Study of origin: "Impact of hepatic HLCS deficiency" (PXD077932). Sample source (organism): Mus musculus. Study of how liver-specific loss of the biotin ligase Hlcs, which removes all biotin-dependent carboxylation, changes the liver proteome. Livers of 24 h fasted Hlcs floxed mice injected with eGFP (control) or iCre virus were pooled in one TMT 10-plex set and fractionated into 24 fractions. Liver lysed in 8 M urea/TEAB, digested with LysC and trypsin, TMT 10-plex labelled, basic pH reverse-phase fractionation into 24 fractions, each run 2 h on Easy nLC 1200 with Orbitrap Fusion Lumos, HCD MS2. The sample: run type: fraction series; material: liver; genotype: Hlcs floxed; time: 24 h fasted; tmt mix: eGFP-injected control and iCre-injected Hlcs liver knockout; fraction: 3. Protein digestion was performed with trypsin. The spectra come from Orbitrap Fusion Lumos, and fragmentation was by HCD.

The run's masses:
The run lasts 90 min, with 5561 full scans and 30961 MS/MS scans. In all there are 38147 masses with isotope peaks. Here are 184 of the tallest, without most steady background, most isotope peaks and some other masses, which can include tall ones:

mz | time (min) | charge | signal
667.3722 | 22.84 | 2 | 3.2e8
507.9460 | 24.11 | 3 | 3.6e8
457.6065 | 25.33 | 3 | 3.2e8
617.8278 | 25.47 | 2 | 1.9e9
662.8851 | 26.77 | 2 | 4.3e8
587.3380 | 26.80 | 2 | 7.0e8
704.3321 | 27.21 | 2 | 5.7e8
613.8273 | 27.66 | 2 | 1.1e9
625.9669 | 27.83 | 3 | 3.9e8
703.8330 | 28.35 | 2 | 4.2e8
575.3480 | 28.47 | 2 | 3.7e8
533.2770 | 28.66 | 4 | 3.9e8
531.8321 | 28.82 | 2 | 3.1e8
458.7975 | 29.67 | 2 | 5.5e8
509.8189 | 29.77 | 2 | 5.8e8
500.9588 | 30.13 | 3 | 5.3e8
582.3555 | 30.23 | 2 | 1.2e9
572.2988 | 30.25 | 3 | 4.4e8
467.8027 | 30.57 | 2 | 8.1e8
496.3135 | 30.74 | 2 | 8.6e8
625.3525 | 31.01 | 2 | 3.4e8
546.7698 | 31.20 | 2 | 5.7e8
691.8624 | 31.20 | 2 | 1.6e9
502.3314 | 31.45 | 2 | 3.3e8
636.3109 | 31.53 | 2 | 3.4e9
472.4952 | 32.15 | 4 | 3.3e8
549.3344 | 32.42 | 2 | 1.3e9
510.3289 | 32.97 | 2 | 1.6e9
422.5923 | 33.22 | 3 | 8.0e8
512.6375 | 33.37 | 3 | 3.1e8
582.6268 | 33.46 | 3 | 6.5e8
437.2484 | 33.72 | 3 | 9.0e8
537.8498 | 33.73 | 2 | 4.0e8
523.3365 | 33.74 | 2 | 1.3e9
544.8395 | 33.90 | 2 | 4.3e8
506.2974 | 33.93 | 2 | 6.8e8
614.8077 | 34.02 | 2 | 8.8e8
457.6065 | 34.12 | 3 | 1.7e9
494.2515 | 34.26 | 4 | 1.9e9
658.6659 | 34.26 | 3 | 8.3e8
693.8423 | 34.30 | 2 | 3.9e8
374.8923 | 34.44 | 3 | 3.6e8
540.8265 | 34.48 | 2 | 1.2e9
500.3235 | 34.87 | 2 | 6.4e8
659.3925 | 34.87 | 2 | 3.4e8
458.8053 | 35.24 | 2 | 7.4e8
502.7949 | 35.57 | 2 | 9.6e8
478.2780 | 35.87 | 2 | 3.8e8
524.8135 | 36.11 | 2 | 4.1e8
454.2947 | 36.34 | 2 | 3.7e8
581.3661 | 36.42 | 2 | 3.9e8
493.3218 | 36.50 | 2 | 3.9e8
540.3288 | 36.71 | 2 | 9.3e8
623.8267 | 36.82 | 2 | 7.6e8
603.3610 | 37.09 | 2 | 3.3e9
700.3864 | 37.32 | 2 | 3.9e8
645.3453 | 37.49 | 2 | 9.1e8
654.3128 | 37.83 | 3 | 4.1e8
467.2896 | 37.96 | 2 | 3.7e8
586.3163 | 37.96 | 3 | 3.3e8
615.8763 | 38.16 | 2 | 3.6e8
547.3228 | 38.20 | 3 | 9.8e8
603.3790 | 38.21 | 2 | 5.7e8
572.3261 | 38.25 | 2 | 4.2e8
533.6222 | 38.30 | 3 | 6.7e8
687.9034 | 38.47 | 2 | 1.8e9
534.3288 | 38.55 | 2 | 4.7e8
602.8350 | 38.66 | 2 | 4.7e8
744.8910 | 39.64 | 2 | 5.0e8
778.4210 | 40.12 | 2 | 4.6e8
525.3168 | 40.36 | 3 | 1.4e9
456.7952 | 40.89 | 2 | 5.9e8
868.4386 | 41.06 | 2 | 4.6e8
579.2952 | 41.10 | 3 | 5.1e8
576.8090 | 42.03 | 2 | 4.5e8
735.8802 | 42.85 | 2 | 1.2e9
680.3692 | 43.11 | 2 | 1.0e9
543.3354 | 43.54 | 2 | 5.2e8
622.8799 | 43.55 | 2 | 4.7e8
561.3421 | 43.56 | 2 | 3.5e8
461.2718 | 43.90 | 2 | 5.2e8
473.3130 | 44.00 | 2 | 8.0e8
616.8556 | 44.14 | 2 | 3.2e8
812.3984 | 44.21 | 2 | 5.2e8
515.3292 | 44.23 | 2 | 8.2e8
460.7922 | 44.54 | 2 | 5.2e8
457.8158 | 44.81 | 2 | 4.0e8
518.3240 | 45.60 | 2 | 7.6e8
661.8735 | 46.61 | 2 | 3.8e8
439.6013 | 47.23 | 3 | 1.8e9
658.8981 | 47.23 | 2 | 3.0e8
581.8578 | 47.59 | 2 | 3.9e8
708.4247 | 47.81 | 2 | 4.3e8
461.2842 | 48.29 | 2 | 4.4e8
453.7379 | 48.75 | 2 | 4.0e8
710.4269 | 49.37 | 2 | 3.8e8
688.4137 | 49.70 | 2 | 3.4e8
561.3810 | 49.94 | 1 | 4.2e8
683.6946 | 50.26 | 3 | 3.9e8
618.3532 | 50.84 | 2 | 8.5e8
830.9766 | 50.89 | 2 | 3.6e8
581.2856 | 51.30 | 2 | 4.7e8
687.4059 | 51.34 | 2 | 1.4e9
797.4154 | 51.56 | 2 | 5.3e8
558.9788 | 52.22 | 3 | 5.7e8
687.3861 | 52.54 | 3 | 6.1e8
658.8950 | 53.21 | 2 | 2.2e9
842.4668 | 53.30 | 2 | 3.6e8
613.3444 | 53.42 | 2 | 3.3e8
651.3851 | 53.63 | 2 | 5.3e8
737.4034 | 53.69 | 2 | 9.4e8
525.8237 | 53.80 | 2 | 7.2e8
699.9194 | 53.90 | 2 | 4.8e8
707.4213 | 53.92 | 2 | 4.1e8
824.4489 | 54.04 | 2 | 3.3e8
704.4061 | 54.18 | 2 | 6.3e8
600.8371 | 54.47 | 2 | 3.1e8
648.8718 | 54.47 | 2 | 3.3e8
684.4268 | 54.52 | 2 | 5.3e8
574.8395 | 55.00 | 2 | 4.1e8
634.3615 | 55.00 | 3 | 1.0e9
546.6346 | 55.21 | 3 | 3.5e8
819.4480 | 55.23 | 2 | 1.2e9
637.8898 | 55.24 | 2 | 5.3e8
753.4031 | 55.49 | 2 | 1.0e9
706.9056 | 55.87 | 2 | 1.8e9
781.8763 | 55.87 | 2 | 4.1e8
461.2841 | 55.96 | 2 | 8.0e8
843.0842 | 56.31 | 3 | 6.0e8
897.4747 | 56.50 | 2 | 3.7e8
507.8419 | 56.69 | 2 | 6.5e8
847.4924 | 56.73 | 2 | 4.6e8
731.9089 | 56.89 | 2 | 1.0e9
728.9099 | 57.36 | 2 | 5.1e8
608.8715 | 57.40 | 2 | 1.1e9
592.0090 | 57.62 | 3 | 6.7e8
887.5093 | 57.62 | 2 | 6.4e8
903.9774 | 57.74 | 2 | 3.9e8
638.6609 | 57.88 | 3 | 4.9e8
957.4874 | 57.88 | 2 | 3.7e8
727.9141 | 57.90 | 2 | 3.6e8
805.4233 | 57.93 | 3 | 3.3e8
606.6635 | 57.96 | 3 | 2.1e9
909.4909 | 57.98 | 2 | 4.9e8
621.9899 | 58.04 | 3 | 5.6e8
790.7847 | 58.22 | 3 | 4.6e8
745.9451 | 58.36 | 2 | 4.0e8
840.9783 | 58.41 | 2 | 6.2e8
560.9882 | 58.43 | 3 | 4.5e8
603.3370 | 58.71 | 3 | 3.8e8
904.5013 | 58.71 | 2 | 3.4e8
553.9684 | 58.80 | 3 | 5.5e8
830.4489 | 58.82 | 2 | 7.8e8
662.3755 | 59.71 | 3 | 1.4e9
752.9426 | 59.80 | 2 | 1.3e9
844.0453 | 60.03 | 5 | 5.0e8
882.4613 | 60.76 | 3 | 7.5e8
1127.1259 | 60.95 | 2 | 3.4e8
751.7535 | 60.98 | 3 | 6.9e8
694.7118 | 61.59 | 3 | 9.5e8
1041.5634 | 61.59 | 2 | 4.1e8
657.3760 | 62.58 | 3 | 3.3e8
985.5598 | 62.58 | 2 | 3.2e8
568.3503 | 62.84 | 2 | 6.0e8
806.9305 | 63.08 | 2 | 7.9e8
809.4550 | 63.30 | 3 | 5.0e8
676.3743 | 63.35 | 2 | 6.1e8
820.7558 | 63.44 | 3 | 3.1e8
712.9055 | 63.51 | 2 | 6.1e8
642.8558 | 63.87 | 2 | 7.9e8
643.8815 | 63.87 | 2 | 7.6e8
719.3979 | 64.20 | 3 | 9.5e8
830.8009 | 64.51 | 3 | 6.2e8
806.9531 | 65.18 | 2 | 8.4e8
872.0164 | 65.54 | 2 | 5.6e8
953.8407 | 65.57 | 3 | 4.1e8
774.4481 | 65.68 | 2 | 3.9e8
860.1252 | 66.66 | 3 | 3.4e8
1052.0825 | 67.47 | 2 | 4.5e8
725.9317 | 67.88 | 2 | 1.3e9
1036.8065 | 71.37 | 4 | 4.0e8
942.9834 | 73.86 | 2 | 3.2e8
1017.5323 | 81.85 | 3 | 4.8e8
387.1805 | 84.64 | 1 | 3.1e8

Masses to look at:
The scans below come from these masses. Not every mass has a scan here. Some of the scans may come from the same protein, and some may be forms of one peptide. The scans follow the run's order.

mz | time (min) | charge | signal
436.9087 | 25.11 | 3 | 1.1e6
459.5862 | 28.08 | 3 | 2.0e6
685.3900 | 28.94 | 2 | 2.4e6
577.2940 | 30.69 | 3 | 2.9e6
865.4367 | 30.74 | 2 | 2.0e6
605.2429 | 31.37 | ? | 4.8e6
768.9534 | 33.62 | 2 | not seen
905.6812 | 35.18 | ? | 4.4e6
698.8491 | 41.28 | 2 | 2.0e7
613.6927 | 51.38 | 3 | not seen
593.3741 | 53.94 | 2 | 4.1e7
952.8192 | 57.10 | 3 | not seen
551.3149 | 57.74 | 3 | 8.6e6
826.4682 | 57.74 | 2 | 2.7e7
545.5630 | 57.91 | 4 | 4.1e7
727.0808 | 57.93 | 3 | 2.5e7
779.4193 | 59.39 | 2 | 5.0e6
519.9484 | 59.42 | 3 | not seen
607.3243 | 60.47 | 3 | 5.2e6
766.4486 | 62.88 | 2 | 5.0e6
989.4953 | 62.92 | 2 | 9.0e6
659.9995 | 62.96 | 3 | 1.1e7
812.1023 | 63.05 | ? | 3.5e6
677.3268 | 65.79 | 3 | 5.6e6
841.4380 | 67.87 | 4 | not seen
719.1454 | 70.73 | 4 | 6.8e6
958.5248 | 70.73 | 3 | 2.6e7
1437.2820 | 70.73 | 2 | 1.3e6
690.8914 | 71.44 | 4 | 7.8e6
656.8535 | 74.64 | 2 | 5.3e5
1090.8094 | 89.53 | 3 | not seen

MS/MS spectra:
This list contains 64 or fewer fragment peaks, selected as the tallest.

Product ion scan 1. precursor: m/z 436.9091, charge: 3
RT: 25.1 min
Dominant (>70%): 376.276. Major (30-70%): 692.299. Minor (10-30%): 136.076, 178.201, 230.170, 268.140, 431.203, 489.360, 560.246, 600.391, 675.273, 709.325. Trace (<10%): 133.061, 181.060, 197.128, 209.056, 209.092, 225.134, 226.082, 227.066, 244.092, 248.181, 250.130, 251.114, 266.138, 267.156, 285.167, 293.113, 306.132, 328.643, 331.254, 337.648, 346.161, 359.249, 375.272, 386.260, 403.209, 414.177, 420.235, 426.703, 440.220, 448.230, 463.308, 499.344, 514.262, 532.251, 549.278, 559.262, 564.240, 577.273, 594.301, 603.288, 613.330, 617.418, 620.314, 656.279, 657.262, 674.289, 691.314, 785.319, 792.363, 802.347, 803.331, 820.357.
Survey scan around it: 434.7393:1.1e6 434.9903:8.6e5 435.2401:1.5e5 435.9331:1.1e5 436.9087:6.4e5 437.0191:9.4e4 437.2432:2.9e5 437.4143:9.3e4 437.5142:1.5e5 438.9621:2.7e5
Assigned peaks: 376.276: y1 +K(+229.16), 489.360: y2 +L, 617.418: y3 +Q, 285.167: b2 +QR, 448.230: b3 +Y, 577.273: b4 +E, 692.299: b5 +D, 820.357: b6 +Q, 359.249: y1-NH3, 600.391: y3-NH3, 267.156: b2-H2O, 268.140: b2-NH3, 431.203: b3-NH3, 559.262: b4-H2O, 560.246: b4-NH3, 674.289: b5-H2O, 675.273: b5-NH3, 337.648: b5-H2O++, 802.347: b6-H2O, 803.331: b6-NH3, 420.235: a3, 549.278: a4, 792.363: a6, 244.092: internal-DQ, 293.113: internal-YE, 564.240: internal-RYED, 136.076: Y immonium, 230.170: intact tag
First choice: QRYEDQLK(+229.16)
Estimated probability: 99%
Source protein: ATPase family AAA domain-containing protein 3A (Atad3a, Q925I1)

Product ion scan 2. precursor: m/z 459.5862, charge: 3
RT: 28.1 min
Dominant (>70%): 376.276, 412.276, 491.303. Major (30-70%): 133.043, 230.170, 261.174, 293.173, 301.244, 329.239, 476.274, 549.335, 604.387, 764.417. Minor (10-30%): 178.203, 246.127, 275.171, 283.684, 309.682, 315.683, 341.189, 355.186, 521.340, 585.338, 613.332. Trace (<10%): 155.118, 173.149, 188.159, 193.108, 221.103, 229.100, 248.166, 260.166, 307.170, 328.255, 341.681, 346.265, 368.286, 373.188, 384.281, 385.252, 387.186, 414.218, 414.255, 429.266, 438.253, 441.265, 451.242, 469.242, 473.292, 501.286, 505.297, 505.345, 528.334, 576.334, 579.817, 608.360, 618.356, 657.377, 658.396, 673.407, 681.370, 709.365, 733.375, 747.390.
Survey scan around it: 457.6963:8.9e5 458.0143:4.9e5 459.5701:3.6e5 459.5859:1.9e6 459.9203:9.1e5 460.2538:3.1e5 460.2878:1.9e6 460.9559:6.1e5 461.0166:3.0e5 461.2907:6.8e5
Assigned peaks: 376.276: y1 +K(+229.16), 491.303: y2 +D, 604.387: y3 +L, 764.417: y4 +C(+57.02), 451.242: y5++ +H, 329.239: b1 +(+229.16)-V, 476.274: b2 +M(+15.99), 613.332: b3 +H, 307.170: b3++, 387.186: b4++ +C(+57.02), 473.292: y2-H2O, 747.390: y4-NH3, 412.276: b2-CH4SO, 549.335: b3-CH4SO, 709.365: b4-CH4SO, 301.244: a1, 585.338: a3, 438.253: precursor-CH4SO+++, 133.043: C(cam) immonium, 230.170: intact tag
First choice: (+229.16)-VM(+15.99)HC(+57.02)LDK(+229.16)
Estimated probability: 99%
Source protein: Cullin-3 (Cul3, Q9JLV5)

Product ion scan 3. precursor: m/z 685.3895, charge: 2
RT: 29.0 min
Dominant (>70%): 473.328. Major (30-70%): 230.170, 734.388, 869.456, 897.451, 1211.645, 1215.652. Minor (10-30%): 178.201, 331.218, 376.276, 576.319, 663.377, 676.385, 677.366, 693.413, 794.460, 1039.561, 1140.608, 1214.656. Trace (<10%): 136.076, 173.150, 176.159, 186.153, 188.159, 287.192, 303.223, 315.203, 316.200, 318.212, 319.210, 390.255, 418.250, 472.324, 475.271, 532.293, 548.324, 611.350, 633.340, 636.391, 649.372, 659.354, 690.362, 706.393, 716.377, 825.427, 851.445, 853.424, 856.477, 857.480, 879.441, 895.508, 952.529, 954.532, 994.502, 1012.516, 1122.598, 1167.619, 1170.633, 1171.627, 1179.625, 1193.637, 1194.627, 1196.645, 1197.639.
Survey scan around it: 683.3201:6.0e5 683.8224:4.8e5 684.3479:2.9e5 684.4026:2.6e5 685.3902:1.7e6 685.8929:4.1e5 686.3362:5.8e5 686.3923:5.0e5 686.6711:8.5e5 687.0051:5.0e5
Assigned peaks: 376.276: y1 +K(+229.16), 473.328: y2 +P, 636.391: y3 +Y, 693.413: y4 +G, 794.460: y5 +T, 895.508: y6 +T, 952.529: y7 +G, 1039.561: y8 +S, 331.218: b1 +(+229.16)-T, 418.250: b2 +S, 475.271: b3 +G, 576.319: b4 +T, 677.366: b5 +T, 734.388: b6 +G, 897.451: b7 +Y, 994.502: b8 +P, 659.354: b5-H2O, 716.377: b6-H2O, 879.441: b7-H2O, 303.223: a1, 390.255: a2, 548.324: a4, 649.372: a5, 706.393: a6, 869.456: a7, 676.385: precursor-H2O++, 136.076: Y immonium, 230.170: intact tag
First choice: (+229.16)-TSGTTGYPK(+229.16)
Estimated probability: 99%
Source protein: Acyl-coenzyme A synthetase ACSM1, mitochondrial (Acsm1, Q91VA0)

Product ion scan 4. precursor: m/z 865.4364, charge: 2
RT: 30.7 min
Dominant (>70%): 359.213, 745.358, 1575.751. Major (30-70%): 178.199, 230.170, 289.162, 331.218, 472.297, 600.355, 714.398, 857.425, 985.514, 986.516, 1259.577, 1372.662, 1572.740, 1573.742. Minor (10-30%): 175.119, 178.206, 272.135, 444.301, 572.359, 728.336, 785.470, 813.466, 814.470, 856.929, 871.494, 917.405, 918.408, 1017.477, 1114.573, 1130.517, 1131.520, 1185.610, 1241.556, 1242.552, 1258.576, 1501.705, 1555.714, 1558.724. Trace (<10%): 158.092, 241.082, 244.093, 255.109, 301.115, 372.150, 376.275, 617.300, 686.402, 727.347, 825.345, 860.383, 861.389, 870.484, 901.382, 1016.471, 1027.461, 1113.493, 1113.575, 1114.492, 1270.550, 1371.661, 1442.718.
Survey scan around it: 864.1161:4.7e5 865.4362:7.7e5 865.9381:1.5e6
Assigned peaks: 175.119: y1 +R, 289.162: y2 +N, 617.300: y5 +AQE, 745.358: y6 +Q, 860.383: y7 +D, 917.405: y8 +G, 1016.471: y9 +V, 1130.517: y10 +N, 1258.576: y11 +Q, 1371.661: y12 +I, 359.213: b1 +(+229.16)-E, 472.297: b2 +I, 600.355: b3 +Q, 714.398: b4 +N, 813.466: b5 +V, 870.484: b6 +G, 985.514: b7 +D, 1113.575: b8 +Q, 158.092: y1-NH3, 272.135: y2-NH3, 727.347: y6-H2O, 728.336: y6-NH3, 1113.493: y10-NH3, 1241.556: y11-NH3, 331.218: a1, 444.301: a2, 572.359: a3, 686.402: a4, 785.470: a5, 856.929: precursor-NH3++, 244.093: internal-DQ, 301.115: internal-GDQ, 372.150: internal-QEN, 230.170: intact tag, 1114.492: y10-NH3 iso1
First choice: (+229.16)-EIQNVGDQAQENR
Estimated probability: 99%
Source protein: Polymeric immunoglobulin receptor (Pigr, O70570)

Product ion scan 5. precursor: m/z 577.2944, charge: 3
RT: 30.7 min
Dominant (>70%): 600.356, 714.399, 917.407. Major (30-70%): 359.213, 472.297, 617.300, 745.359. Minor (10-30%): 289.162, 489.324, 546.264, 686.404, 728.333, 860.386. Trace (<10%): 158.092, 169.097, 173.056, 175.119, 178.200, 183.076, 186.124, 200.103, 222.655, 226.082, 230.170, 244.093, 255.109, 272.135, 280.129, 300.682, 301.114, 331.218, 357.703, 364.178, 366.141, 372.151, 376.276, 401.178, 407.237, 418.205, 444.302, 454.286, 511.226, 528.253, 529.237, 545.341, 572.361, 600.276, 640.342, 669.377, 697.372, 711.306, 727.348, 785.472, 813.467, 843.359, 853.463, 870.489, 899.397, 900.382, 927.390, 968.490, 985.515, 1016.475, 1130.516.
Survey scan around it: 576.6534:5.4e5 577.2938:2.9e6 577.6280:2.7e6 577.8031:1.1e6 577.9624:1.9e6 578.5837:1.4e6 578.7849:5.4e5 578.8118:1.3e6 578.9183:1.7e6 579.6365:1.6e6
Same neutral mass as scan 4, at another charge and at about the same time. The peaks in common include that scan's y1, y2, y5, y6, y7, y8, y9 and y10.
Assigned peaks: 175.119: y1 +R, 289.162: y2 +N, 418.205: y3 +E, 546.264: y4 +Q, 617.300: y5 +A, 745.359: y6 +Q, 860.386: y7 +D, 917.407: y8 +G, 1016.475: y9 +V, 1130.516: y10 +N, 359.213: b1 +(+229.16)-E, 472.297: b2 +I, 600.356: b3 +Q, 714.399: b4 +N, 813.467: b5 +V, 870.489: b6 +G, 985.515: b7 +D, 158.092: y1-NH3, 272.135: y2-NH3, 401.178: y3-NH3, 528.253: y4-H2O, 529.237: y4-NH3, 600.276: y5-NH3, 727.348: y6-H2O, 728.333: y6-NH3, 364.178: y6-H2O++, 843.359: y7-NH3, 899.397: y8-H2O, 900.382: y8-NH3, 454.286: b2-H2O, 697.372: b4-NH3, 853.463: b6-NH3, 968.490: b7-NH3, 331.218: a1, 444.302: a2, 572.361: a3, 686.404: a4, 785.472: a5, 173.056: internal-GD, 200.103: internal-QA, 244.093: internal-DQ, 301.114: internal-GDQ, 372.151: internal-QEN, 230.170: intact tag
First choice: (+229.16)-EIQNVGDQAQENR
Estimated probability: 99%
Source protein: Polymeric immunoglobulin receptor (Pigr, O70570)

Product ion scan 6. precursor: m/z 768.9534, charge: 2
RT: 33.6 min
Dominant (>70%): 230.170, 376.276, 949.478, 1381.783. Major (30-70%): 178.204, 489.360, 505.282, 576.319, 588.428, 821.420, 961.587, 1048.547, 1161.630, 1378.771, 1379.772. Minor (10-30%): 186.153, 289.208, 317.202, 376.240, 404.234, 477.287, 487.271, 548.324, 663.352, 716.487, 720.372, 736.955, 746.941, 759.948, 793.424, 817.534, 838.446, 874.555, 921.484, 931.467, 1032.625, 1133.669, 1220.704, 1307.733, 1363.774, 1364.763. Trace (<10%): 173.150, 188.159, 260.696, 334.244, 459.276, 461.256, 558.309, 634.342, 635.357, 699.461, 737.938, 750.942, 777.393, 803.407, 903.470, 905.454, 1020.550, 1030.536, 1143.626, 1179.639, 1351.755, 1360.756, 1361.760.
Assigned peaks: 376.276: y1 +K(+229.16), 489.360: y2 +L, 588.428: y3 +V, 716.487: y4 +Q, 817.534: y5 +T, 874.555: y6 +G, 961.587: y7 +S, 1032.625: y8 +A, 1133.669: y9 +T, 1220.704: y10 +S, 317.202: b1 +(+229.16)-S, 404.234: b2 +S, 505.282: b3 +T, 576.319: b4 +A, 663.352: b5 +S, 720.372: b6 +G, 821.420: b7 +T, 949.478: b8 +Q, 1048.547: b9 +V, 1161.630: b10 +L, 699.461: y4-NH3, 487.271: b3-H2O, 558.309: b4-H2O, 803.407: b7-H2O, 931.467: b8-H2O, 1030.536: b9-H2O, 1143.626: b10-H2O, 289.208: a1, 376.240: a2, 477.287: a3, 548.324: a4, 635.357: a5, 793.424: a7, 921.484: a8, 1020.550: a9, 759.948: precursor-H2O++, 230.170: intact tag
First choice: (+229.16)-SSTASGTQVLK(+229.16)
Estimated probability: 99%
Source protein: Integrin alpha-5 (Itga5, P11688)

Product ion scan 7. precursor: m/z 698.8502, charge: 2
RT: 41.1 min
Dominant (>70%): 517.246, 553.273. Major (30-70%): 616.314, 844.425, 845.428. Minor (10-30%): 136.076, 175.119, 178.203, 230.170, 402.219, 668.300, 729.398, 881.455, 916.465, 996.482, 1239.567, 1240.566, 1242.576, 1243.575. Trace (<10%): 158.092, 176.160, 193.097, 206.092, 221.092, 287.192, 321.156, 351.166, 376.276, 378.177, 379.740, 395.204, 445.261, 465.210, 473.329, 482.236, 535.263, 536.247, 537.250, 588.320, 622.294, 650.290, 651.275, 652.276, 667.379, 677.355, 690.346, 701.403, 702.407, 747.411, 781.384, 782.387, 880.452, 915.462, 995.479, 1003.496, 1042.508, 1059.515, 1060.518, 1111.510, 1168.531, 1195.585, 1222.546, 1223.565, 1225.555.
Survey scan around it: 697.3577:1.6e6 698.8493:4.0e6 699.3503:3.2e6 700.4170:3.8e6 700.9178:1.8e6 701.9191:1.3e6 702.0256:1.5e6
Assigned peaks: 175.119: y1 +R, 395.204: y3 +GY, 482.236: y4 +S, 553.273: y5 +A, 668.300: y6 +N(+0.98), 781.384: y7 +I, 880.452: y8 +V, 995.479: y9 +D, 287.192: b1 +(+229.16)-G, 402.219: b2 +D, 517.246: b3 +D, 616.314: b4 +V, 729.398: b5 +I, 844.425: b6 +N(+0.98), 915.462: b7 +A, 1059.515: b9 +SG, 158.092: y1-NH3, 321.156: y2-NH3, 378.177: y3-NH3, 465.210: y4-NH3, 535.263: y5-H2O, 536.247: y5-NH3, 650.290: y6-H2O, 651.275: y6-NH3, 588.320: a4, 701.403: a5, 193.097: internal-GY-CO, 221.092: internal-GY, 136.076: Y immonium, 230.170: intact tag
First choice: (+229.16)-GDDVIN(+0.98)ASGYR
Estimated probability: 99%
Source protein: Acyl-coenzyme A synthetase ACSM1, mitochondrial (Acsm1, Q91VA0)

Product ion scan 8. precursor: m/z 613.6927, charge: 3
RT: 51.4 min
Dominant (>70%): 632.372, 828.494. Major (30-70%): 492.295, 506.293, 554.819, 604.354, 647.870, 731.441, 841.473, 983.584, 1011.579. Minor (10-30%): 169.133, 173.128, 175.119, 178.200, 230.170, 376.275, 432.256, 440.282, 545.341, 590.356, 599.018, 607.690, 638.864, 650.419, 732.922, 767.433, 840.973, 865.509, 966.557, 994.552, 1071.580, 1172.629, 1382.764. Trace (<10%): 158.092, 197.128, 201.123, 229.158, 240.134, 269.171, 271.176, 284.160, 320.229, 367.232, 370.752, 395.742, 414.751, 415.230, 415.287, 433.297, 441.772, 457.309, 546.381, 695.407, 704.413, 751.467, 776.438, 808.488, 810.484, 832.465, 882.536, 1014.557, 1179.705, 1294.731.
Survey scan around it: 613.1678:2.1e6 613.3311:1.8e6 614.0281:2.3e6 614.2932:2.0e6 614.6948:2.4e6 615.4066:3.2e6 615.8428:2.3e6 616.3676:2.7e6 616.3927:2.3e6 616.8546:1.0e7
Assigned peaks: 175.119: y1 +R, 432.256: y4 +GSL, 545.341: y5 +L, 632.372: y6 +S, 731.441: y7 +V, 828.494: y8 +P, 414.751: y8++, 1014.557: y10 +GE, 1071.580: y11 +G, 1172.629: y12 +T, 1382.764: y14 +PL, 457.309: b2 +(+229.16)-AR, 229.158: b2++, 882.536: b7, 441.772: b7++, 1011.579: b8 +E, 506.293: b8++, 554.819: b9++ +P, 604.354: b10++ +V, 1294.731: b11 +S, 647.870: b11++, 704.413: b12++ +L, 732.922: b13++ +G, 776.438: b14++ +S, 158.092: y1-NH3, 271.176: y2-NH3, 415.230: y4-NH3, 810.484: y8-H2O, 440.282: b2-NH3, 269.171: b3-NH3++, 650.419: b4-NH3, 751.467: b5-NH3, 808.488: b6-NH3, 865.509: b7-NH3, 994.552: b8-NH3, 638.864: b11-H2O++, 695.407: b12-H2O++, 767.433: b14-H2O++, 983.584: a8, 607.690: precursor-H2O+++, 169.133: internal-PV-CO, 173.128: internal-SL-CO, 197.128: internal-PV, 201.123: internal-SL, 284.160: internal-PVS, 230.170: intact tag
First choice: (+229.16)-ARPLTGGEPVSLGSLR
Estimated probability: 99%
Source protein: Glutathione peroxidase 1 (Gpx1, P11352)

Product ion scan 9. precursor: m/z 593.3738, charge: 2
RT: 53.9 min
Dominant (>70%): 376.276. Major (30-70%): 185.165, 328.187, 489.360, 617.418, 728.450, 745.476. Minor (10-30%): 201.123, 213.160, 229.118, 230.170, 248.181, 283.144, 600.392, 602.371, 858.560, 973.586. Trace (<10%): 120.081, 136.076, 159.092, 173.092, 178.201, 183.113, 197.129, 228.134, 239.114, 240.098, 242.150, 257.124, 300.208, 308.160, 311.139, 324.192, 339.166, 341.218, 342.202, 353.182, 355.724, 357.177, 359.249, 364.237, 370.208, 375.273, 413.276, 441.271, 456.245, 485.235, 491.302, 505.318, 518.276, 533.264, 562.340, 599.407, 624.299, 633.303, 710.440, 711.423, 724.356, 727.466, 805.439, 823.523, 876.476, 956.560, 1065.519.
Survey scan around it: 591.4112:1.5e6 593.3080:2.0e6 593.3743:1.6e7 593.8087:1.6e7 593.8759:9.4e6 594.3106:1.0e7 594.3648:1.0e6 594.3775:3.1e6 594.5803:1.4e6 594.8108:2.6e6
Assigned peaks: 376.276: y1 +K(+229.16), 489.360: y2 +I, 617.418: y3 +Q, 745.476: y4 +Q, 858.560: y5 +L, 973.586: y6 +D, 213.160: b2 +VL, 328.187: b3 +D, 441.271: b4 +L, 359.249: y1-NH3, 599.407: y3-H2O, 600.392: y3-NH3, 727.466: y4-H2O, 728.450: y4-NH3, 956.560: y6-NH3, 185.165: a2, 413.276: a4, 201.123: internal-LD-CO, 229.118: internal-LD, 242.150: internal-LQ, 257.124: internal-QQ, 342.202: internal-LDL, 357.177: internal-DLQ, 370.208: internal-LQQ, 485.235: internal-DLQQ, 230.170: intact tag
First choice: VLDLQQIK(+229.16)
Estimated probability: 99%
Source protein: 26S proteasome non-ATPase regulatory subunit 13 (Psmd13, Q9WVJ2)

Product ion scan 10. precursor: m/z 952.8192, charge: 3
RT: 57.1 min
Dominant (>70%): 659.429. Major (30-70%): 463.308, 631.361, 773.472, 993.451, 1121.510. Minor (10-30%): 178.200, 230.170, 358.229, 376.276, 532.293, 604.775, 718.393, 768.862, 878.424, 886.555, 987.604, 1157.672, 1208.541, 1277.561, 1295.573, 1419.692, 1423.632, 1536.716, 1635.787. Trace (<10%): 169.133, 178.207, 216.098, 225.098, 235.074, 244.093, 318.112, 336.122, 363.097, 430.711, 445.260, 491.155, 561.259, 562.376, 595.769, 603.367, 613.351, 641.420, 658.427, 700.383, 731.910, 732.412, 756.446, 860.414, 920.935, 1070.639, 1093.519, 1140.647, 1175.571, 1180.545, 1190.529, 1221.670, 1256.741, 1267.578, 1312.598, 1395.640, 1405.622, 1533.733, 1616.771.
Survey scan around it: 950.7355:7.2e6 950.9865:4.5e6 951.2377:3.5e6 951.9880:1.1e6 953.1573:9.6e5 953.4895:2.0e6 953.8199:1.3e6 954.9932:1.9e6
Assigned peaks: 376.276: y1 +K(+229.16), 463.308: y2 +S, 562.376: y3 +V, 659.429: y4 +P, 773.472: y5 +N, 886.555: y6 +L, 987.604: y7 +T, 1221.670: y9 +SM(+15.99), 358.229: b1 +(+229.16)-Q, 445.260: b2 +S, 532.293: b3 +S, 631.361: b4 +V, 718.393: b5 +S, 878.424: b6 +C(+57.02), 993.451: b7 +D, 1121.510: b8 +Q, 1208.541: b9 +S, 1295.573: b10 +S, 1423.632: b11 +Q, 1536.716: b12 +L, 1635.787: b13 +V, 641.420: y4-H2O, 756.446: y5-NH3, 1070.639: y8-CH4SO, 1157.672: y9-CH4SO, 1256.741: y10-CH4SO, 613.351: b4-H2O, 700.383: b5-H2O, 860.414: b6-H2O, 1190.529: b9-H2O, 1277.561: b10-H2O, 1405.622: b11-H2O, 603.367: a4, 1093.519: a8, 1180.545: a9, 1267.578: a10, 1395.640: a11, 216.098: internal-QS, 235.074: internal-SM(+15.99), 244.093: internal-DQ, 318.112: internal-SM(+15.99)T-H2O, 336.122: internal-SM(+15.99)T, 363.097: internal-SC(+57.02)D, 491.155: internal-SC(+57.02)DQ, 230.170: intact tag
First choice: (+229.16)-QSSVSC(+57.02)DQSSQLVSM(+15.99)TLNPVSK(+229.16)
Estimated probability: 99%
Source protein: Polymeric immunoglobulin receptor (Pigr, O70570)

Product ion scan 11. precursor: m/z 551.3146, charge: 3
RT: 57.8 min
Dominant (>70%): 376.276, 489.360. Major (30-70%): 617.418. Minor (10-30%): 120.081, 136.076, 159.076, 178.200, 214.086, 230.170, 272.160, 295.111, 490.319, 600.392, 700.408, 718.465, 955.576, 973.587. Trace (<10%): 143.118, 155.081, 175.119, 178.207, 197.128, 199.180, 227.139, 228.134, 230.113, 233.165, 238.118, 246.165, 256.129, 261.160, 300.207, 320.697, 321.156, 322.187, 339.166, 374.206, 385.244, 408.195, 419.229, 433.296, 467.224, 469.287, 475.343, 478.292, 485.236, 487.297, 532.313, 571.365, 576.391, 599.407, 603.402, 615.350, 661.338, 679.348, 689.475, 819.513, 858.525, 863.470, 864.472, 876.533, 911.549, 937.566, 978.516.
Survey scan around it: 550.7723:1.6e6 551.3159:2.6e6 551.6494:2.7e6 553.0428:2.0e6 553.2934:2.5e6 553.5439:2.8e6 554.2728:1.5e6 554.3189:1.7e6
Assigned peaks: 376.276: y1 +K(+229.16), 489.360: y2 +L, 617.418: y3 +Q, 718.465: y4 +T, 819.513: y5 +T, 876.533: y6 +G, 973.587: y7 +P, 487.297: y7++, 159.076: b2 +TG, 272.160: b3 +I, 385.244: b4 +I, 532.313: b5 +F, 679.348: b6 +M(+15.99), 599.407: y3-H2O, 600.392: y3-NH3, 858.525: y6-H2O, 955.576: y7-H2O, 478.292: y7-H2O++, 615.350: b6-CH4SO, 661.338: b6-H2O, 155.081: internal-PG, 230.113: internal-TQ, 233.165: internal-IF-CO, 238.118: internal-PGT-H2O, 256.129: internal-PGT, 261.160: internal-IF, 295.111: internal-FM(+15.99), 408.195: internal-IFM(+15.99), 485.236: internal-PGTTQ, 120.081: F immonium, 230.170: intact tag
First choice: TGIIFM(+15.99)PGTTQLK(+229.16)
Estimated probability: 99%
Source protein: Acyl-coenzyme A synthetase ACSM1, mitochondrial (Acsm1, Q91VA0)

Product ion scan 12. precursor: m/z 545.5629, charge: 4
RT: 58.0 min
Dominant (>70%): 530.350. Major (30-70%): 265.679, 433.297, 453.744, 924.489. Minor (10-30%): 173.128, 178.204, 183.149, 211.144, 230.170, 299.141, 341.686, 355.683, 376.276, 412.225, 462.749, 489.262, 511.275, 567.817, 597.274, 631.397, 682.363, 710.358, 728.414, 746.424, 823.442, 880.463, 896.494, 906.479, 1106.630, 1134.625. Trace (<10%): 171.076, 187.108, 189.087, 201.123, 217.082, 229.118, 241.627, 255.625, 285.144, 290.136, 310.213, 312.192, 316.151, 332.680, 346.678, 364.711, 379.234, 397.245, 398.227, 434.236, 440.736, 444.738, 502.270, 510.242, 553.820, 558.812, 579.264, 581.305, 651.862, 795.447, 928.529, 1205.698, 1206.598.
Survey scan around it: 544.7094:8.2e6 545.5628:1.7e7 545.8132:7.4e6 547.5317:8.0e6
Assigned peaks: 376.276: y1 +K(+229.16), 433.297: y2 +G, 530.350: y3 +P, 265.679: y3++, 631.397: y4 +T, 746.424: y5 +D, 510.242: b4, 255.625: b4++, 597.274: b5 +S, 299.141: b5++, 710.358: b6 +I, 355.683: b6++, 823.442: b7 +L, 412.225: b7++, 924.489: b8 +T, 462.749: b8++, 511.275: b9++ +P, 1134.625: b10 +L, 567.817: b10++, 728.414: y5-H2O, 364.711: y5-H2O++, 928.529: y7-H2O, 579.264: b5-H2O, 290.136: b5-H2O++, 346.678: b6-H2O++, 906.479: b8-H2O, 453.744: b8-H2O++, 502.270: b9-H2O++, 558.812: b10-H2O++, 651.862: b12-H2O++, 682.363: a6, 795.447: a7, 896.494: a8, 1106.630: a10, 173.128: internal-SI-CO, 183.149: internal-PL-CO, 187.108: internal-VS, 189.087: internal-ES-CO, 201.123: internal-SI, 211.144: internal-PL, 217.082: internal-ES, 229.118: internal-LD, 310.213: internal-PLV, 312.192: internal-LTP, 316.151: internal-SLD, 397.245: internal-PLVS, 230.170: intact tag
First choice: RESHSILTPLVSLDTPGK(+229.16)
Estimated probability: 99%
Source protein: Glyoxalase domain-containing protein 4 (Glod4, Q9CPV4)

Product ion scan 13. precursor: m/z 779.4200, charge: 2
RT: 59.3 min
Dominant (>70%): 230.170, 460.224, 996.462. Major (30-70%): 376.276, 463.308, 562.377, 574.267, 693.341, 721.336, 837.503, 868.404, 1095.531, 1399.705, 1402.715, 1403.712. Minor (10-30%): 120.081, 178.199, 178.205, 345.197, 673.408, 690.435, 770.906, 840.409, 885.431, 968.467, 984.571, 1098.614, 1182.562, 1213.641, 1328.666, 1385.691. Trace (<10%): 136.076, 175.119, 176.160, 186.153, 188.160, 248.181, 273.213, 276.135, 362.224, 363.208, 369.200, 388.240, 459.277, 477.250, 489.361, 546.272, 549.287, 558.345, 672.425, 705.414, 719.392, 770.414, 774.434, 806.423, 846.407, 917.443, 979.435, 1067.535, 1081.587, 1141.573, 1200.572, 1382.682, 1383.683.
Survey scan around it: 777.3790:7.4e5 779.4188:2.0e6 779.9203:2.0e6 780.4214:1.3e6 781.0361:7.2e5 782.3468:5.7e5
Assigned peaks: 376.276: y1 +K(+229.16), 463.308: y2 +S, 562.377: y3 +V, 690.435: y4 +Q, 837.503: y5 +F, 984.571: y6 +F, 1098.614: y7 +N, 1213.641: y8 +D, 345.197: b1 +(+229.16)-D, 460.224: b2 +D, 574.267: b3 +N, 721.336: b4 +F, 868.404: b5 +F, 996.462: b6 +Q, 1095.531: b7 +V, 1182.562: b8 +S, 672.425: y4-H2O, 673.408: y4-NH3, 1081.587: y7-NH3, 979.435: b6-NH3, 546.272: a3, 693.341: a4, 840.409: a5, 968.467: a6, 1067.535: a7, 770.414: precursor-H2O++, 770.906: precursor-NH3++, 276.135: internal-FQ, 120.081: F immonium, 230.170: intact tag
First choice: (+229.16)-DDNFFQVSK(+229.16)
Estimated probability: 99%
Source protein: Riboflavin kinase (Rfk, Q8CFV9)

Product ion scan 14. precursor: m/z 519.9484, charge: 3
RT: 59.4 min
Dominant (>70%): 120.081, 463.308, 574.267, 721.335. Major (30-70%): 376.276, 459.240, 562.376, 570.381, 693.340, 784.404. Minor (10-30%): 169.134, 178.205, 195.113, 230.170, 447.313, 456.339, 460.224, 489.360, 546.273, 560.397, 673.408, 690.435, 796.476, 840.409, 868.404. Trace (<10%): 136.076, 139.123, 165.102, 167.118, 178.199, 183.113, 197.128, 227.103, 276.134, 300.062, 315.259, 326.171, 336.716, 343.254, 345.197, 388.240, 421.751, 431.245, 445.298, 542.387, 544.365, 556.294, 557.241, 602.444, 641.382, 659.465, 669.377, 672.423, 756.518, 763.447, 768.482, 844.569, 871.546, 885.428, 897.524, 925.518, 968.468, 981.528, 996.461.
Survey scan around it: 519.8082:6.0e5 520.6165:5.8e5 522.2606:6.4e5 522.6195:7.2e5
Same neutral mass as scan 13, in a different charge state and at about the same time. Recurring here: scan 13's b3, b4, b5, b6, y1, y2, y3 and y4.
Assigned peaks: 376.276: y1 +K(+229.16), 463.308: y2 +S, 562.376: y3 +V, 690.435: y4 +Q, 345.197: b1 +(+229.16)-D, 460.224: b2 +D, 574.267: b3 +N, 721.335: b4 +F, 868.404: b5 +F, 996.461: b6 +Q, 445.298: y2-H2O, 544.365: y3-H2O, 672.423: y4-H2O, 673.408: y4-NH3, 336.716: y4-H2O++, 557.241: b3-NH3, 546.273: a3, 693.340: a4, 840.409: a5, 968.468: a6, 276.134: internal-FQ, 120.081: F immonium, 230.170: intact tag
First choice: (+229.16)-DDNFFQVSK(+229.16)
Estimated probability: 99%
Source protein: Riboflavin kinase (Rfk, Q8CFV9)

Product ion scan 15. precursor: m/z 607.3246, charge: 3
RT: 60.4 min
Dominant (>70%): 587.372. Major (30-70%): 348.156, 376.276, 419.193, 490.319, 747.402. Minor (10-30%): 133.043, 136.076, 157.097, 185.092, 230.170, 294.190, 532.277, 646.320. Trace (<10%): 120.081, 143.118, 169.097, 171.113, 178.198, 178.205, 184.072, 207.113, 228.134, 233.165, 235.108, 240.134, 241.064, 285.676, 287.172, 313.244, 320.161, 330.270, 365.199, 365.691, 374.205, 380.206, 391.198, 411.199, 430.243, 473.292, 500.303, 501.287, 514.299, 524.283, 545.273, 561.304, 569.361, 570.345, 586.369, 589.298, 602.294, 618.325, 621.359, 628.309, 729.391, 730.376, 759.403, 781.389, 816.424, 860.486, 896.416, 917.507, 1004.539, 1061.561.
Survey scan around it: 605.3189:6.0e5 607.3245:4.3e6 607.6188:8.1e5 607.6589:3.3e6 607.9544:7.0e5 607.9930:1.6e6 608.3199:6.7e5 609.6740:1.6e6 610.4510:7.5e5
Assigned peaks: nothing assigned
First choice: unknown

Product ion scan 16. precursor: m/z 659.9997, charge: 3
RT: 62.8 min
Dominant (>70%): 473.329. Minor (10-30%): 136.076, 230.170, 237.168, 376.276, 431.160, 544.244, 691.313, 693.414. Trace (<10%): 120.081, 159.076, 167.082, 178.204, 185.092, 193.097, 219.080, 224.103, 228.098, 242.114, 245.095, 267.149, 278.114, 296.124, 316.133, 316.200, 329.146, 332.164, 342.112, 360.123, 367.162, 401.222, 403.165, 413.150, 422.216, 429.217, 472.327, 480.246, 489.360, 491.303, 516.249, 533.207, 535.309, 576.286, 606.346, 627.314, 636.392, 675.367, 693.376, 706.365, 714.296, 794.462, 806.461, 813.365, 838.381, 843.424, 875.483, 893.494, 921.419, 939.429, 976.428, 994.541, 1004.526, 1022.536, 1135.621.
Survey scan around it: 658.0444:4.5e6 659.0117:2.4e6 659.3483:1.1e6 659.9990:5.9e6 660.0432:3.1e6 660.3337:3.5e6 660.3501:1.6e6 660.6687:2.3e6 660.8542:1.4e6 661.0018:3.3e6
Against scan 3, the neutral mass is about 608.21 Da heavier. Recurring here: scan 3's y1, y2, y3, y4 and y5. Moved by the same mass: scan 3's b1 to 939.429 (b8 here).
Assigned peaks: 376.276: y1 +K(+229.16), 473.329: y2 +P, 237.168: y2++, 636.392: y3 +Y, 693.414: y4 +G, 794.462: y5 +T, 360.123: b3 +DPM(+15.99), 431.160: b4 +A, 544.244: b5 +I, 691.313: b6 +F, 838.381: b7 +F, 939.429: b8 +T, 1022.536: y8-NH3, 296.124: b3-CH4SO, 342.112: b3-H2O, 367.162: b4-CH4SO, 413.150: b4-H2O, 480.246: b5-CH4SO, 627.314: b6-CH4SO, 921.419: b8-H2O, 185.092: a2, 403.165: a4, 516.249: a5, 159.076: internal-GT, 219.080: internal-M(+15.99)A, 245.095: internal-PM(+15.99), 316.133: internal-PM(+15.99)A, 332.164: internal-M(+15.99)AI, 429.217: internal-PM(+15.99)AI, 576.286: internal-PM(+15.99)AIF, 120.081: F immonium, 136.076: Y immonium, 230.170: intact tag
First choice: DPM(+15.99)AIFFTSGTTGYPK(+229.16)
Estimated probability: 95%
Source protein: Acyl-coenzyme A synthetase ACSM1, mitochondrial (Acsm1, Q91VA0)

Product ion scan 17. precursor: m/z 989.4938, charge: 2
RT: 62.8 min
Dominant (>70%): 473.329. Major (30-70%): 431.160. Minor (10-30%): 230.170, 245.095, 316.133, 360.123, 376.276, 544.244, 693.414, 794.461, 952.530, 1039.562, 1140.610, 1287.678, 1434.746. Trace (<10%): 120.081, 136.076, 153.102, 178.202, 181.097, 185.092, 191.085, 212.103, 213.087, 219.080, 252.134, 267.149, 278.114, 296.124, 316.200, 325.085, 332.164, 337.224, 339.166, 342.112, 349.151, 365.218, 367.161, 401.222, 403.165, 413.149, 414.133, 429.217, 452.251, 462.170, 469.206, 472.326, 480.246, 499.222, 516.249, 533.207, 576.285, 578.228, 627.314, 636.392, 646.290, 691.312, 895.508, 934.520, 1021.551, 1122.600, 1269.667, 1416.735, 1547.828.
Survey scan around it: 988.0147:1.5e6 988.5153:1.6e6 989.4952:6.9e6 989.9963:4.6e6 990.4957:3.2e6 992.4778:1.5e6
The same neutral mass as scan 16, at another charge and at about the same time. Recurring here: scan 16's b4, b5, b6, y1, y2, y3, y4 and y5.
Assigned peaks: 376.276: y1 +K(+229.16), 473.329: y2 +P, 636.392: y3 +Y, 693.414: y4 +G, 794.461: y5 +T, 895.508: y6 +T, 952.530: y7 +G, 1039.562: y8 +S, 1140.610: y9 +T, 1287.678: y10 +F, 1434.746: y11 +F, 1547.828: y12 +I, 213.087: b2 +DP, 360.123: b3 +M(+15.99), 431.160: b4 +A, 544.244: b5 +I, 691.312: b6 +F, 934.520: y7-H2O, 1021.551: y8-H2O, 1122.600: y9-H2O, 1269.667: y10-H2O, 1416.735: y11-H2O, 296.124: b3-CH4SO, 342.112: b3-H2O, 367.161: b4-CH4SO, 413.149: b4-H2O, 480.246: b5-CH4SO, 627.314: b6-CH4SO, 185.092: a2, 403.165: a4, 516.249: a5, 191.085: internal-M(+15.99)A-CO, 219.080: internal-M(+15.99)A, 245.095: internal-PM(+15.99), 316.133: internal-PM(+15.99)A, 332.164: internal-M(+15.99)AI, 429.217: internal-PM(+15.99)AI, 576.285: internal-PM(+15.99)AIF, 120.081: F immonium, 136.076: Y immonium, 230.170: intact tag
First choice: DPM(+15.99)AIFFTSGTTGYPK(+229.16)
Estimated probability: 99%
Source protein: Acyl-coenzyme A synthetase ACSM1, mitochondrial (Acsm1, Q91VA0)

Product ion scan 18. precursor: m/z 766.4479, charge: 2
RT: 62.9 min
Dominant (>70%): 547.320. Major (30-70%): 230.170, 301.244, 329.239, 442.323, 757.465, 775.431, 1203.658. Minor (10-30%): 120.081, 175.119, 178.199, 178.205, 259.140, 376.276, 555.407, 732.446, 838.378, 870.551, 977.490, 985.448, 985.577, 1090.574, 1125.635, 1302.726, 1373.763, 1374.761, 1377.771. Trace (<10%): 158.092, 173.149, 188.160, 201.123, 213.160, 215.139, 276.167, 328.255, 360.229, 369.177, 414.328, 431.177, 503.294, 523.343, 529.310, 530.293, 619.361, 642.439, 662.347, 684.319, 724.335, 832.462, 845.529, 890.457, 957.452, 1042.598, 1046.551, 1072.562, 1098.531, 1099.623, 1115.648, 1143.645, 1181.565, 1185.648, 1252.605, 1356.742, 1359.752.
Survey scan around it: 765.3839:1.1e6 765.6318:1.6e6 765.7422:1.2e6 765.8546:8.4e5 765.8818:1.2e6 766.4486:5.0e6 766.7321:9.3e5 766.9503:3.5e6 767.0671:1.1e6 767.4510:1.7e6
Assigned peaks: 175.119: y1 +R, 276.167: y2 +T, 547.320: y5 +GTI, 662.347: y6 +D, 775.431: y7 +I, 890.457: y8 +D, 977.490: y9 +S, 1090.574: y10 +I, 1203.658: y11 +I, 329.239: b1 +(+229.16)-V, 442.323: b2 +I, 555.407: b3 +I, 642.439: b4 +S, 757.465: b5 +D, 870.551: b6 +I, 985.577: b7 +D, 1042.598: b8 +G, 1143.645: b9 +T, 158.092: y1-NH3, 259.140: y2-NH3, 529.310: y5-H2O, 530.293: y5-NH3, 1072.562: y10-H2O, 1185.648: y11-H2O, 1125.635: b9-H2O, 301.244: a1, 414.328: a2, 1115.648: a9, 201.123: internal-IS, 215.139: internal-TI, 431.177: internal-SDID, 230.170: intact tag
First choice: (+229.16)-VIISDIDGTITR
Estimated probability: 99%
Source protein: Phosphatidate phosphatase LPIN1 (Lpin1, Q91ZP3)

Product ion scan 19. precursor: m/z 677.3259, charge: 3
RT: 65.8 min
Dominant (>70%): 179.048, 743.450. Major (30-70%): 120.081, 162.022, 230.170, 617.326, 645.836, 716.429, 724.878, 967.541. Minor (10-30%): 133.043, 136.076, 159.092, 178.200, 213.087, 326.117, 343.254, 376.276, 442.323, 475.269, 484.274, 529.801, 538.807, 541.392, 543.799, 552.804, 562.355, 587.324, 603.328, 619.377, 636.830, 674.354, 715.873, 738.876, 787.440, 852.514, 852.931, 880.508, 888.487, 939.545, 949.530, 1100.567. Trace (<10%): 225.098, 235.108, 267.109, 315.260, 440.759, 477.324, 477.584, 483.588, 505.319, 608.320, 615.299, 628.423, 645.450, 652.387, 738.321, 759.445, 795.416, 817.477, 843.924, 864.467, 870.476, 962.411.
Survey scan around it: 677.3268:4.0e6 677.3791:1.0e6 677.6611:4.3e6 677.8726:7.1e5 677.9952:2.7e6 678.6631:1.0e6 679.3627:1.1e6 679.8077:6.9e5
Assigned peaks: 179.048: y1 +C(+57.02), 326.117: y2 +F, 343.254: b1 +(+229.16)-L, 442.323: b2 +V, 541.392: b3 +V, 628.423: b4 +S, 743.450: b5 +D, 880.508: b6 +H, 440.759: b6++, 967.541: b7 +S, 484.274: b7++, 552.804: b8++ +H, 617.326: b9++ +E, 645.836: b10++ +G, 738.876: b11++ +W, 795.416: b12++ +L, 852.931: b13++ +D, 949.530: b7-H2O, 475.269: b7-H2O++, 543.799: b8-H2O++, 608.320: b9-H2O++, 636.830: b10-H2O++, 843.924: b13-H2O++, 315.260: a1, 852.514: a6, 939.545: a7, 225.098: internal-HS, 267.109: internal-HE, 120.081: F immonium, 133.043: C(cam) immonium, 159.092: W immonium, 230.170: intact tag
First choice: (+229.16)-LVVSDHSHEGWLDFC(+57.02)
Estimated probability: 99%
Source protein: Acyl-coenzyme A synthetase ACSM1, mitochondrial (Acsm1, Q91VA0)

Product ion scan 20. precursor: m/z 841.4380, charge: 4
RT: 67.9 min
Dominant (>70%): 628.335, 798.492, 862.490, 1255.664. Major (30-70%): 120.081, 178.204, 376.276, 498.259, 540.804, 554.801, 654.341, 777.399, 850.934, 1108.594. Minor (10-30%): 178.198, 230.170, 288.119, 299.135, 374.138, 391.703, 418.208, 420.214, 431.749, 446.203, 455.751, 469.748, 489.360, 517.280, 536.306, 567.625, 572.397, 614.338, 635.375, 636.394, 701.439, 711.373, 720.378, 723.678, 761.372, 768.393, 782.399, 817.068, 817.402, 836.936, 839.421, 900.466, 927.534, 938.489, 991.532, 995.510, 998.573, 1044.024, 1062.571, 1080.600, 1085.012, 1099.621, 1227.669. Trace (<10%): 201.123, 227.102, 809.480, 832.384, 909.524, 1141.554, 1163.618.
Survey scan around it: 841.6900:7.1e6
Assigned peaks: 376.276: y1 +K(+229.16), 489.360: y2 +I, 636.394: y3 +M(+15.99), 862.490: y5 +PE, 431.749: y5++, 991.532: y6 +E, 1062.571: y7 +A, 1163.618: y8 +T, 517.280: b3 +(+229.16)-GET, 654.341: b4 +H, 782.399: b5 +Q, 391.703: b5++, 839.421: b6 +G, 420.214: b6++, 938.489: b7 +V, 469.748: b7++, 995.510: b8 +G, 498.259: b8++, 1108.594: b9 +L, 554.801: b9++, 1255.664: b10 +F, 628.335: b10++, 720.378: b12++ +PS, 777.399: b13++ +N, 850.934: b14++ +F, 900.466: b15++ +V, 1044.024: b18++ +TAD, 572.397: y3-CH4SO, 701.439: y4-CH4SO, 798.492: y5-CH4SO, 927.534: y6-CH4SO, 998.573: y7-CH4SO, 1099.621: y8-CH4SO, 711.373: b12-H2O++, 768.393: b13-H2O++, 1080.600: a9, 1227.669: a10, 836.936: precursor-H2O++++, 201.123: internal-VT, 227.102: internal-EP, 288.119: internal-TAD, 299.135: internal-PSN, 374.138: internal-PEM(+15.99), 446.203: internal-FPSN, 120.081: F immonium, 230.170: intact tag
First choice: (+229.16)-GETHQGVGLFPSNFVTADLTAEPEM(+15.99)IK(+229.16)
Estimated probability: 99%
Source protein: Signal transducing adapter molecule 1 (Stam, P70297)

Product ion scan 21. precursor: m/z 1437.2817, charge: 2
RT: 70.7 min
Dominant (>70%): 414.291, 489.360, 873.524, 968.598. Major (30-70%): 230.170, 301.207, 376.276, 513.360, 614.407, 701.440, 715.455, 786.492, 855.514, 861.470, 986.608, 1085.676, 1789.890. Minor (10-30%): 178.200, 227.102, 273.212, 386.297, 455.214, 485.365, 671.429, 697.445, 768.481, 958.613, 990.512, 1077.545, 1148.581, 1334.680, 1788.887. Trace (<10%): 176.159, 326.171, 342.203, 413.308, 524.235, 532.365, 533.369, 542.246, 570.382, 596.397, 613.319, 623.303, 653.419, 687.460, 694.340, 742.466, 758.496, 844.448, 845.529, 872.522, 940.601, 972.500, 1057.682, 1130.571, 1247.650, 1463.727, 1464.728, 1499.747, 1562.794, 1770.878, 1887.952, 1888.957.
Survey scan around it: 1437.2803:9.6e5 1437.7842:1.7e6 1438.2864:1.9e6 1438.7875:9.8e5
Assigned peaks: 376.276: y1 +K(+229.16), 489.360: y2 +L, 701.440: y4 +PD, 861.470: y5 +C(+57.02), 990.512: y6 +E, 1077.545: y7 +S, 1148.581: y8 +A, 1247.650: y9 +V, 1334.680: y10 +S, 1463.727: y11 +E, 1562.794: y12 +V, 1788.887: y14 +PE, 1887.952: y15 +V, 301.207: b1 +(+229.16)-A, 414.291: b2 +I, 513.360: b3 +V, 614.407: b4 +T, 715.455: b5 +T, 786.492: b6 +A, 873.524: b7 +S, 986.608: b8 +L, 1085.676: b9 +V, 844.448: y5-NH3, 972.500: y6-H2O, 1770.878: y14-H2O, 596.397: b4-H2O, 697.445: b5-H2O, 768.481: b6-H2O, 855.514: b7-H2O, 968.598: b8-H2O, 273.212: a1, 386.297: a2, 485.365: a3, 687.460: a5, 758.496: a6, 845.529: a7, 958.613: a8, 1057.682: a9, 227.102: internal-PE, 326.171: internal-VPE, 455.214: internal-PEVE, 542.246: internal-PEVES, 230.170: intact tag, 1464.728: y11 iso1, 1789.890: y14 iso1, 1888.957: y15 iso1
First choice: (+229.16)-AIVTTASLVPEVESVASEC(+57.02)PDLK(+229.16)
Estimated probability: 99%
Source protein: Acyl-coenzyme A synthetase ACSM1, mitochondrial (Acsm1, Q91VA0)

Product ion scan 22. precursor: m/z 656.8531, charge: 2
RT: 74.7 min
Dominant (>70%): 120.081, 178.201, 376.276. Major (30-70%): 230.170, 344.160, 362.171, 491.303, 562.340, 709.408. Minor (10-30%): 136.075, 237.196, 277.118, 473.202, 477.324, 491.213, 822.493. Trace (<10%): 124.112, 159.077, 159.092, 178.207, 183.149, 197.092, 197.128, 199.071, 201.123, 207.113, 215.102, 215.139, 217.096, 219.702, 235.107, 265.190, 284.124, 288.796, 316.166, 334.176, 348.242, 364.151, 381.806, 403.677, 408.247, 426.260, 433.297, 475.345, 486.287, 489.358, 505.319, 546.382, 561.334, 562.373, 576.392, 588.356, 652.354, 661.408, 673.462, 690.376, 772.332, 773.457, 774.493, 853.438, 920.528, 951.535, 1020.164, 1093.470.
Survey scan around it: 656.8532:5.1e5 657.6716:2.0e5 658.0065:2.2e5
Assigned peaks: nothing assigned
First choice: no reliable match

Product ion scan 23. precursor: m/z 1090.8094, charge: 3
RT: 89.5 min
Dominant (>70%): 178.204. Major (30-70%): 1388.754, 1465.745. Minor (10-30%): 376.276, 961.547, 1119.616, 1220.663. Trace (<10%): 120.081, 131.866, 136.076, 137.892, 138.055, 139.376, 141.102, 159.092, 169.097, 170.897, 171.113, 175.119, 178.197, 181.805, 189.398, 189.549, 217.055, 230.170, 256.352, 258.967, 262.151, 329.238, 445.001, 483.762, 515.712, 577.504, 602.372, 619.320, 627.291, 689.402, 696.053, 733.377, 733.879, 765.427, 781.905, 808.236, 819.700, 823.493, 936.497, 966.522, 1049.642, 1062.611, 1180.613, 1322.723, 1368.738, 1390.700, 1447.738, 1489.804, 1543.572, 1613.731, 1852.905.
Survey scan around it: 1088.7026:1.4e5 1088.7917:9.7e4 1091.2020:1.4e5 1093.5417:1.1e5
Assigned peaks: nothing assigned
First choice: unknown

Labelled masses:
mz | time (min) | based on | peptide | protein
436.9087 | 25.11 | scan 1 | QRYEDQLK(+229.16) | Atad3a
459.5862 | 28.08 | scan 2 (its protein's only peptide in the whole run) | (+229.16)-VM(+15.99)HC(+57.02)LDK(+229.16) | Cul3 (rests on one peptide)
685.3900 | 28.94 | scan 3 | (+229.16)-TSGTTGYPK(+229.16) | Acsm1
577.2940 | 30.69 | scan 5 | (+229.16)-EIQNVGDQAQENR | Pigr
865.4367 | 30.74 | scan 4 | (+229.16)-EIQNVGDQAQENR | Pigr
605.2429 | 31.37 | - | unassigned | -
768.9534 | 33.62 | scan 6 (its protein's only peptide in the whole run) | (+229.16)-SSTASGTQVLK(+229.16) | Itga5 (rests on one peptide)
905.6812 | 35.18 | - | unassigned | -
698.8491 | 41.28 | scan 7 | (+229.16)-GDDVIN(+0.98)ASGYR | Acsm1
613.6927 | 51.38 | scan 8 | (+229.16)-ARPLTGGEPVSLGSLR | Gpx1
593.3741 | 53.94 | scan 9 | VLDLQQIK(+229.16) | Psmd13
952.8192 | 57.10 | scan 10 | (+229.16)-QSSVSC(+57.02)DQSSQLVSM(+15.99)TLNPVSK(+229.16) | Pigr
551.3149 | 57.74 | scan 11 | TGIIFM(+15.99)PGTTQLK(+229.16) | Acsm1
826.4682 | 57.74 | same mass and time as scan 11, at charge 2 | TGIIFM(+15.99)PGTTQLK(+229.16) | Acsm1
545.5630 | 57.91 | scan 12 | RESHSILTPLVSLDTPGK(+229.16) | Glod4
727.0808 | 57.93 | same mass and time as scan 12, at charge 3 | RESHSILTPLVSLDTPGK(+229.16) | Glod4
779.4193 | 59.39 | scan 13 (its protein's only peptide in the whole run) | (+229.16)-DDNFFQVSK(+229.16) | Rfk (rests on one peptide)
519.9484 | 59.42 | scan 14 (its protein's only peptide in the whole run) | (+229.16)-DDNFFQVSK(+229.16) | Rfk (rests on one peptide)
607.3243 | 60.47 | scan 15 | unassigned | -
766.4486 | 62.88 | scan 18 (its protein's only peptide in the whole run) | (+229.16)-VIISDIDGTITR | Lpin1 (rests on one peptide)
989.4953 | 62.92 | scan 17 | DPM(+15.99)AIFFTSGTTGYPK(+229.16) | Acsm1
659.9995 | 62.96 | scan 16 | DPM(+15.99)AIFFTSGTTGYPK(+229.16) | Acsm1
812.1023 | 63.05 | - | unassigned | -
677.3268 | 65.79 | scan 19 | (+229.16)-LVVSDHSHEGWLDFC(+57.02) | Acsm1
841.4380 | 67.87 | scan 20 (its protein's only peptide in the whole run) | (+229.16)-GETHQGVGLFPSNFVTADLTAEPEM(+15.99)IK(+229.16) | Stam (rests on one peptide)
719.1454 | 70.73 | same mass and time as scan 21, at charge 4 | (+229.16)-AIVTTASLVPEVESVASEC(+57.02)PDLK(+229.16) | Acsm1
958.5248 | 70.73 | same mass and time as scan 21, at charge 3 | (+229.16)-AIVTTASLVPEVESVASEC(+57.02)PDLK(+229.16) | Acsm1
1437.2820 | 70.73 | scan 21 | (+229.16)-AIVTTASLVPEVESVASEC(+57.02)PDLK(+229.16) | Acsm1
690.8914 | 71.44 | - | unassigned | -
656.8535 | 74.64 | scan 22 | unassigned | -
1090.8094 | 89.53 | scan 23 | unassigned | -

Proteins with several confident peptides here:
- Scans 3, 7, 11, 16, 17, 19 and 21: 6 peptides of Acyl-coenzyme A synthetase ACSM1, mitochondrial (Acsm1, Q91VA0). These scans cover residues 130-142, 157-179, 182-196, 215-230 and 464-474 of its 573 residues.
- Scans 4, 5 and 10: 2 peptides of Polymeric immunoglobulin receptor (Pigr, O70570). These scans cover residues 517-538 and 615-627 of its 771 residues.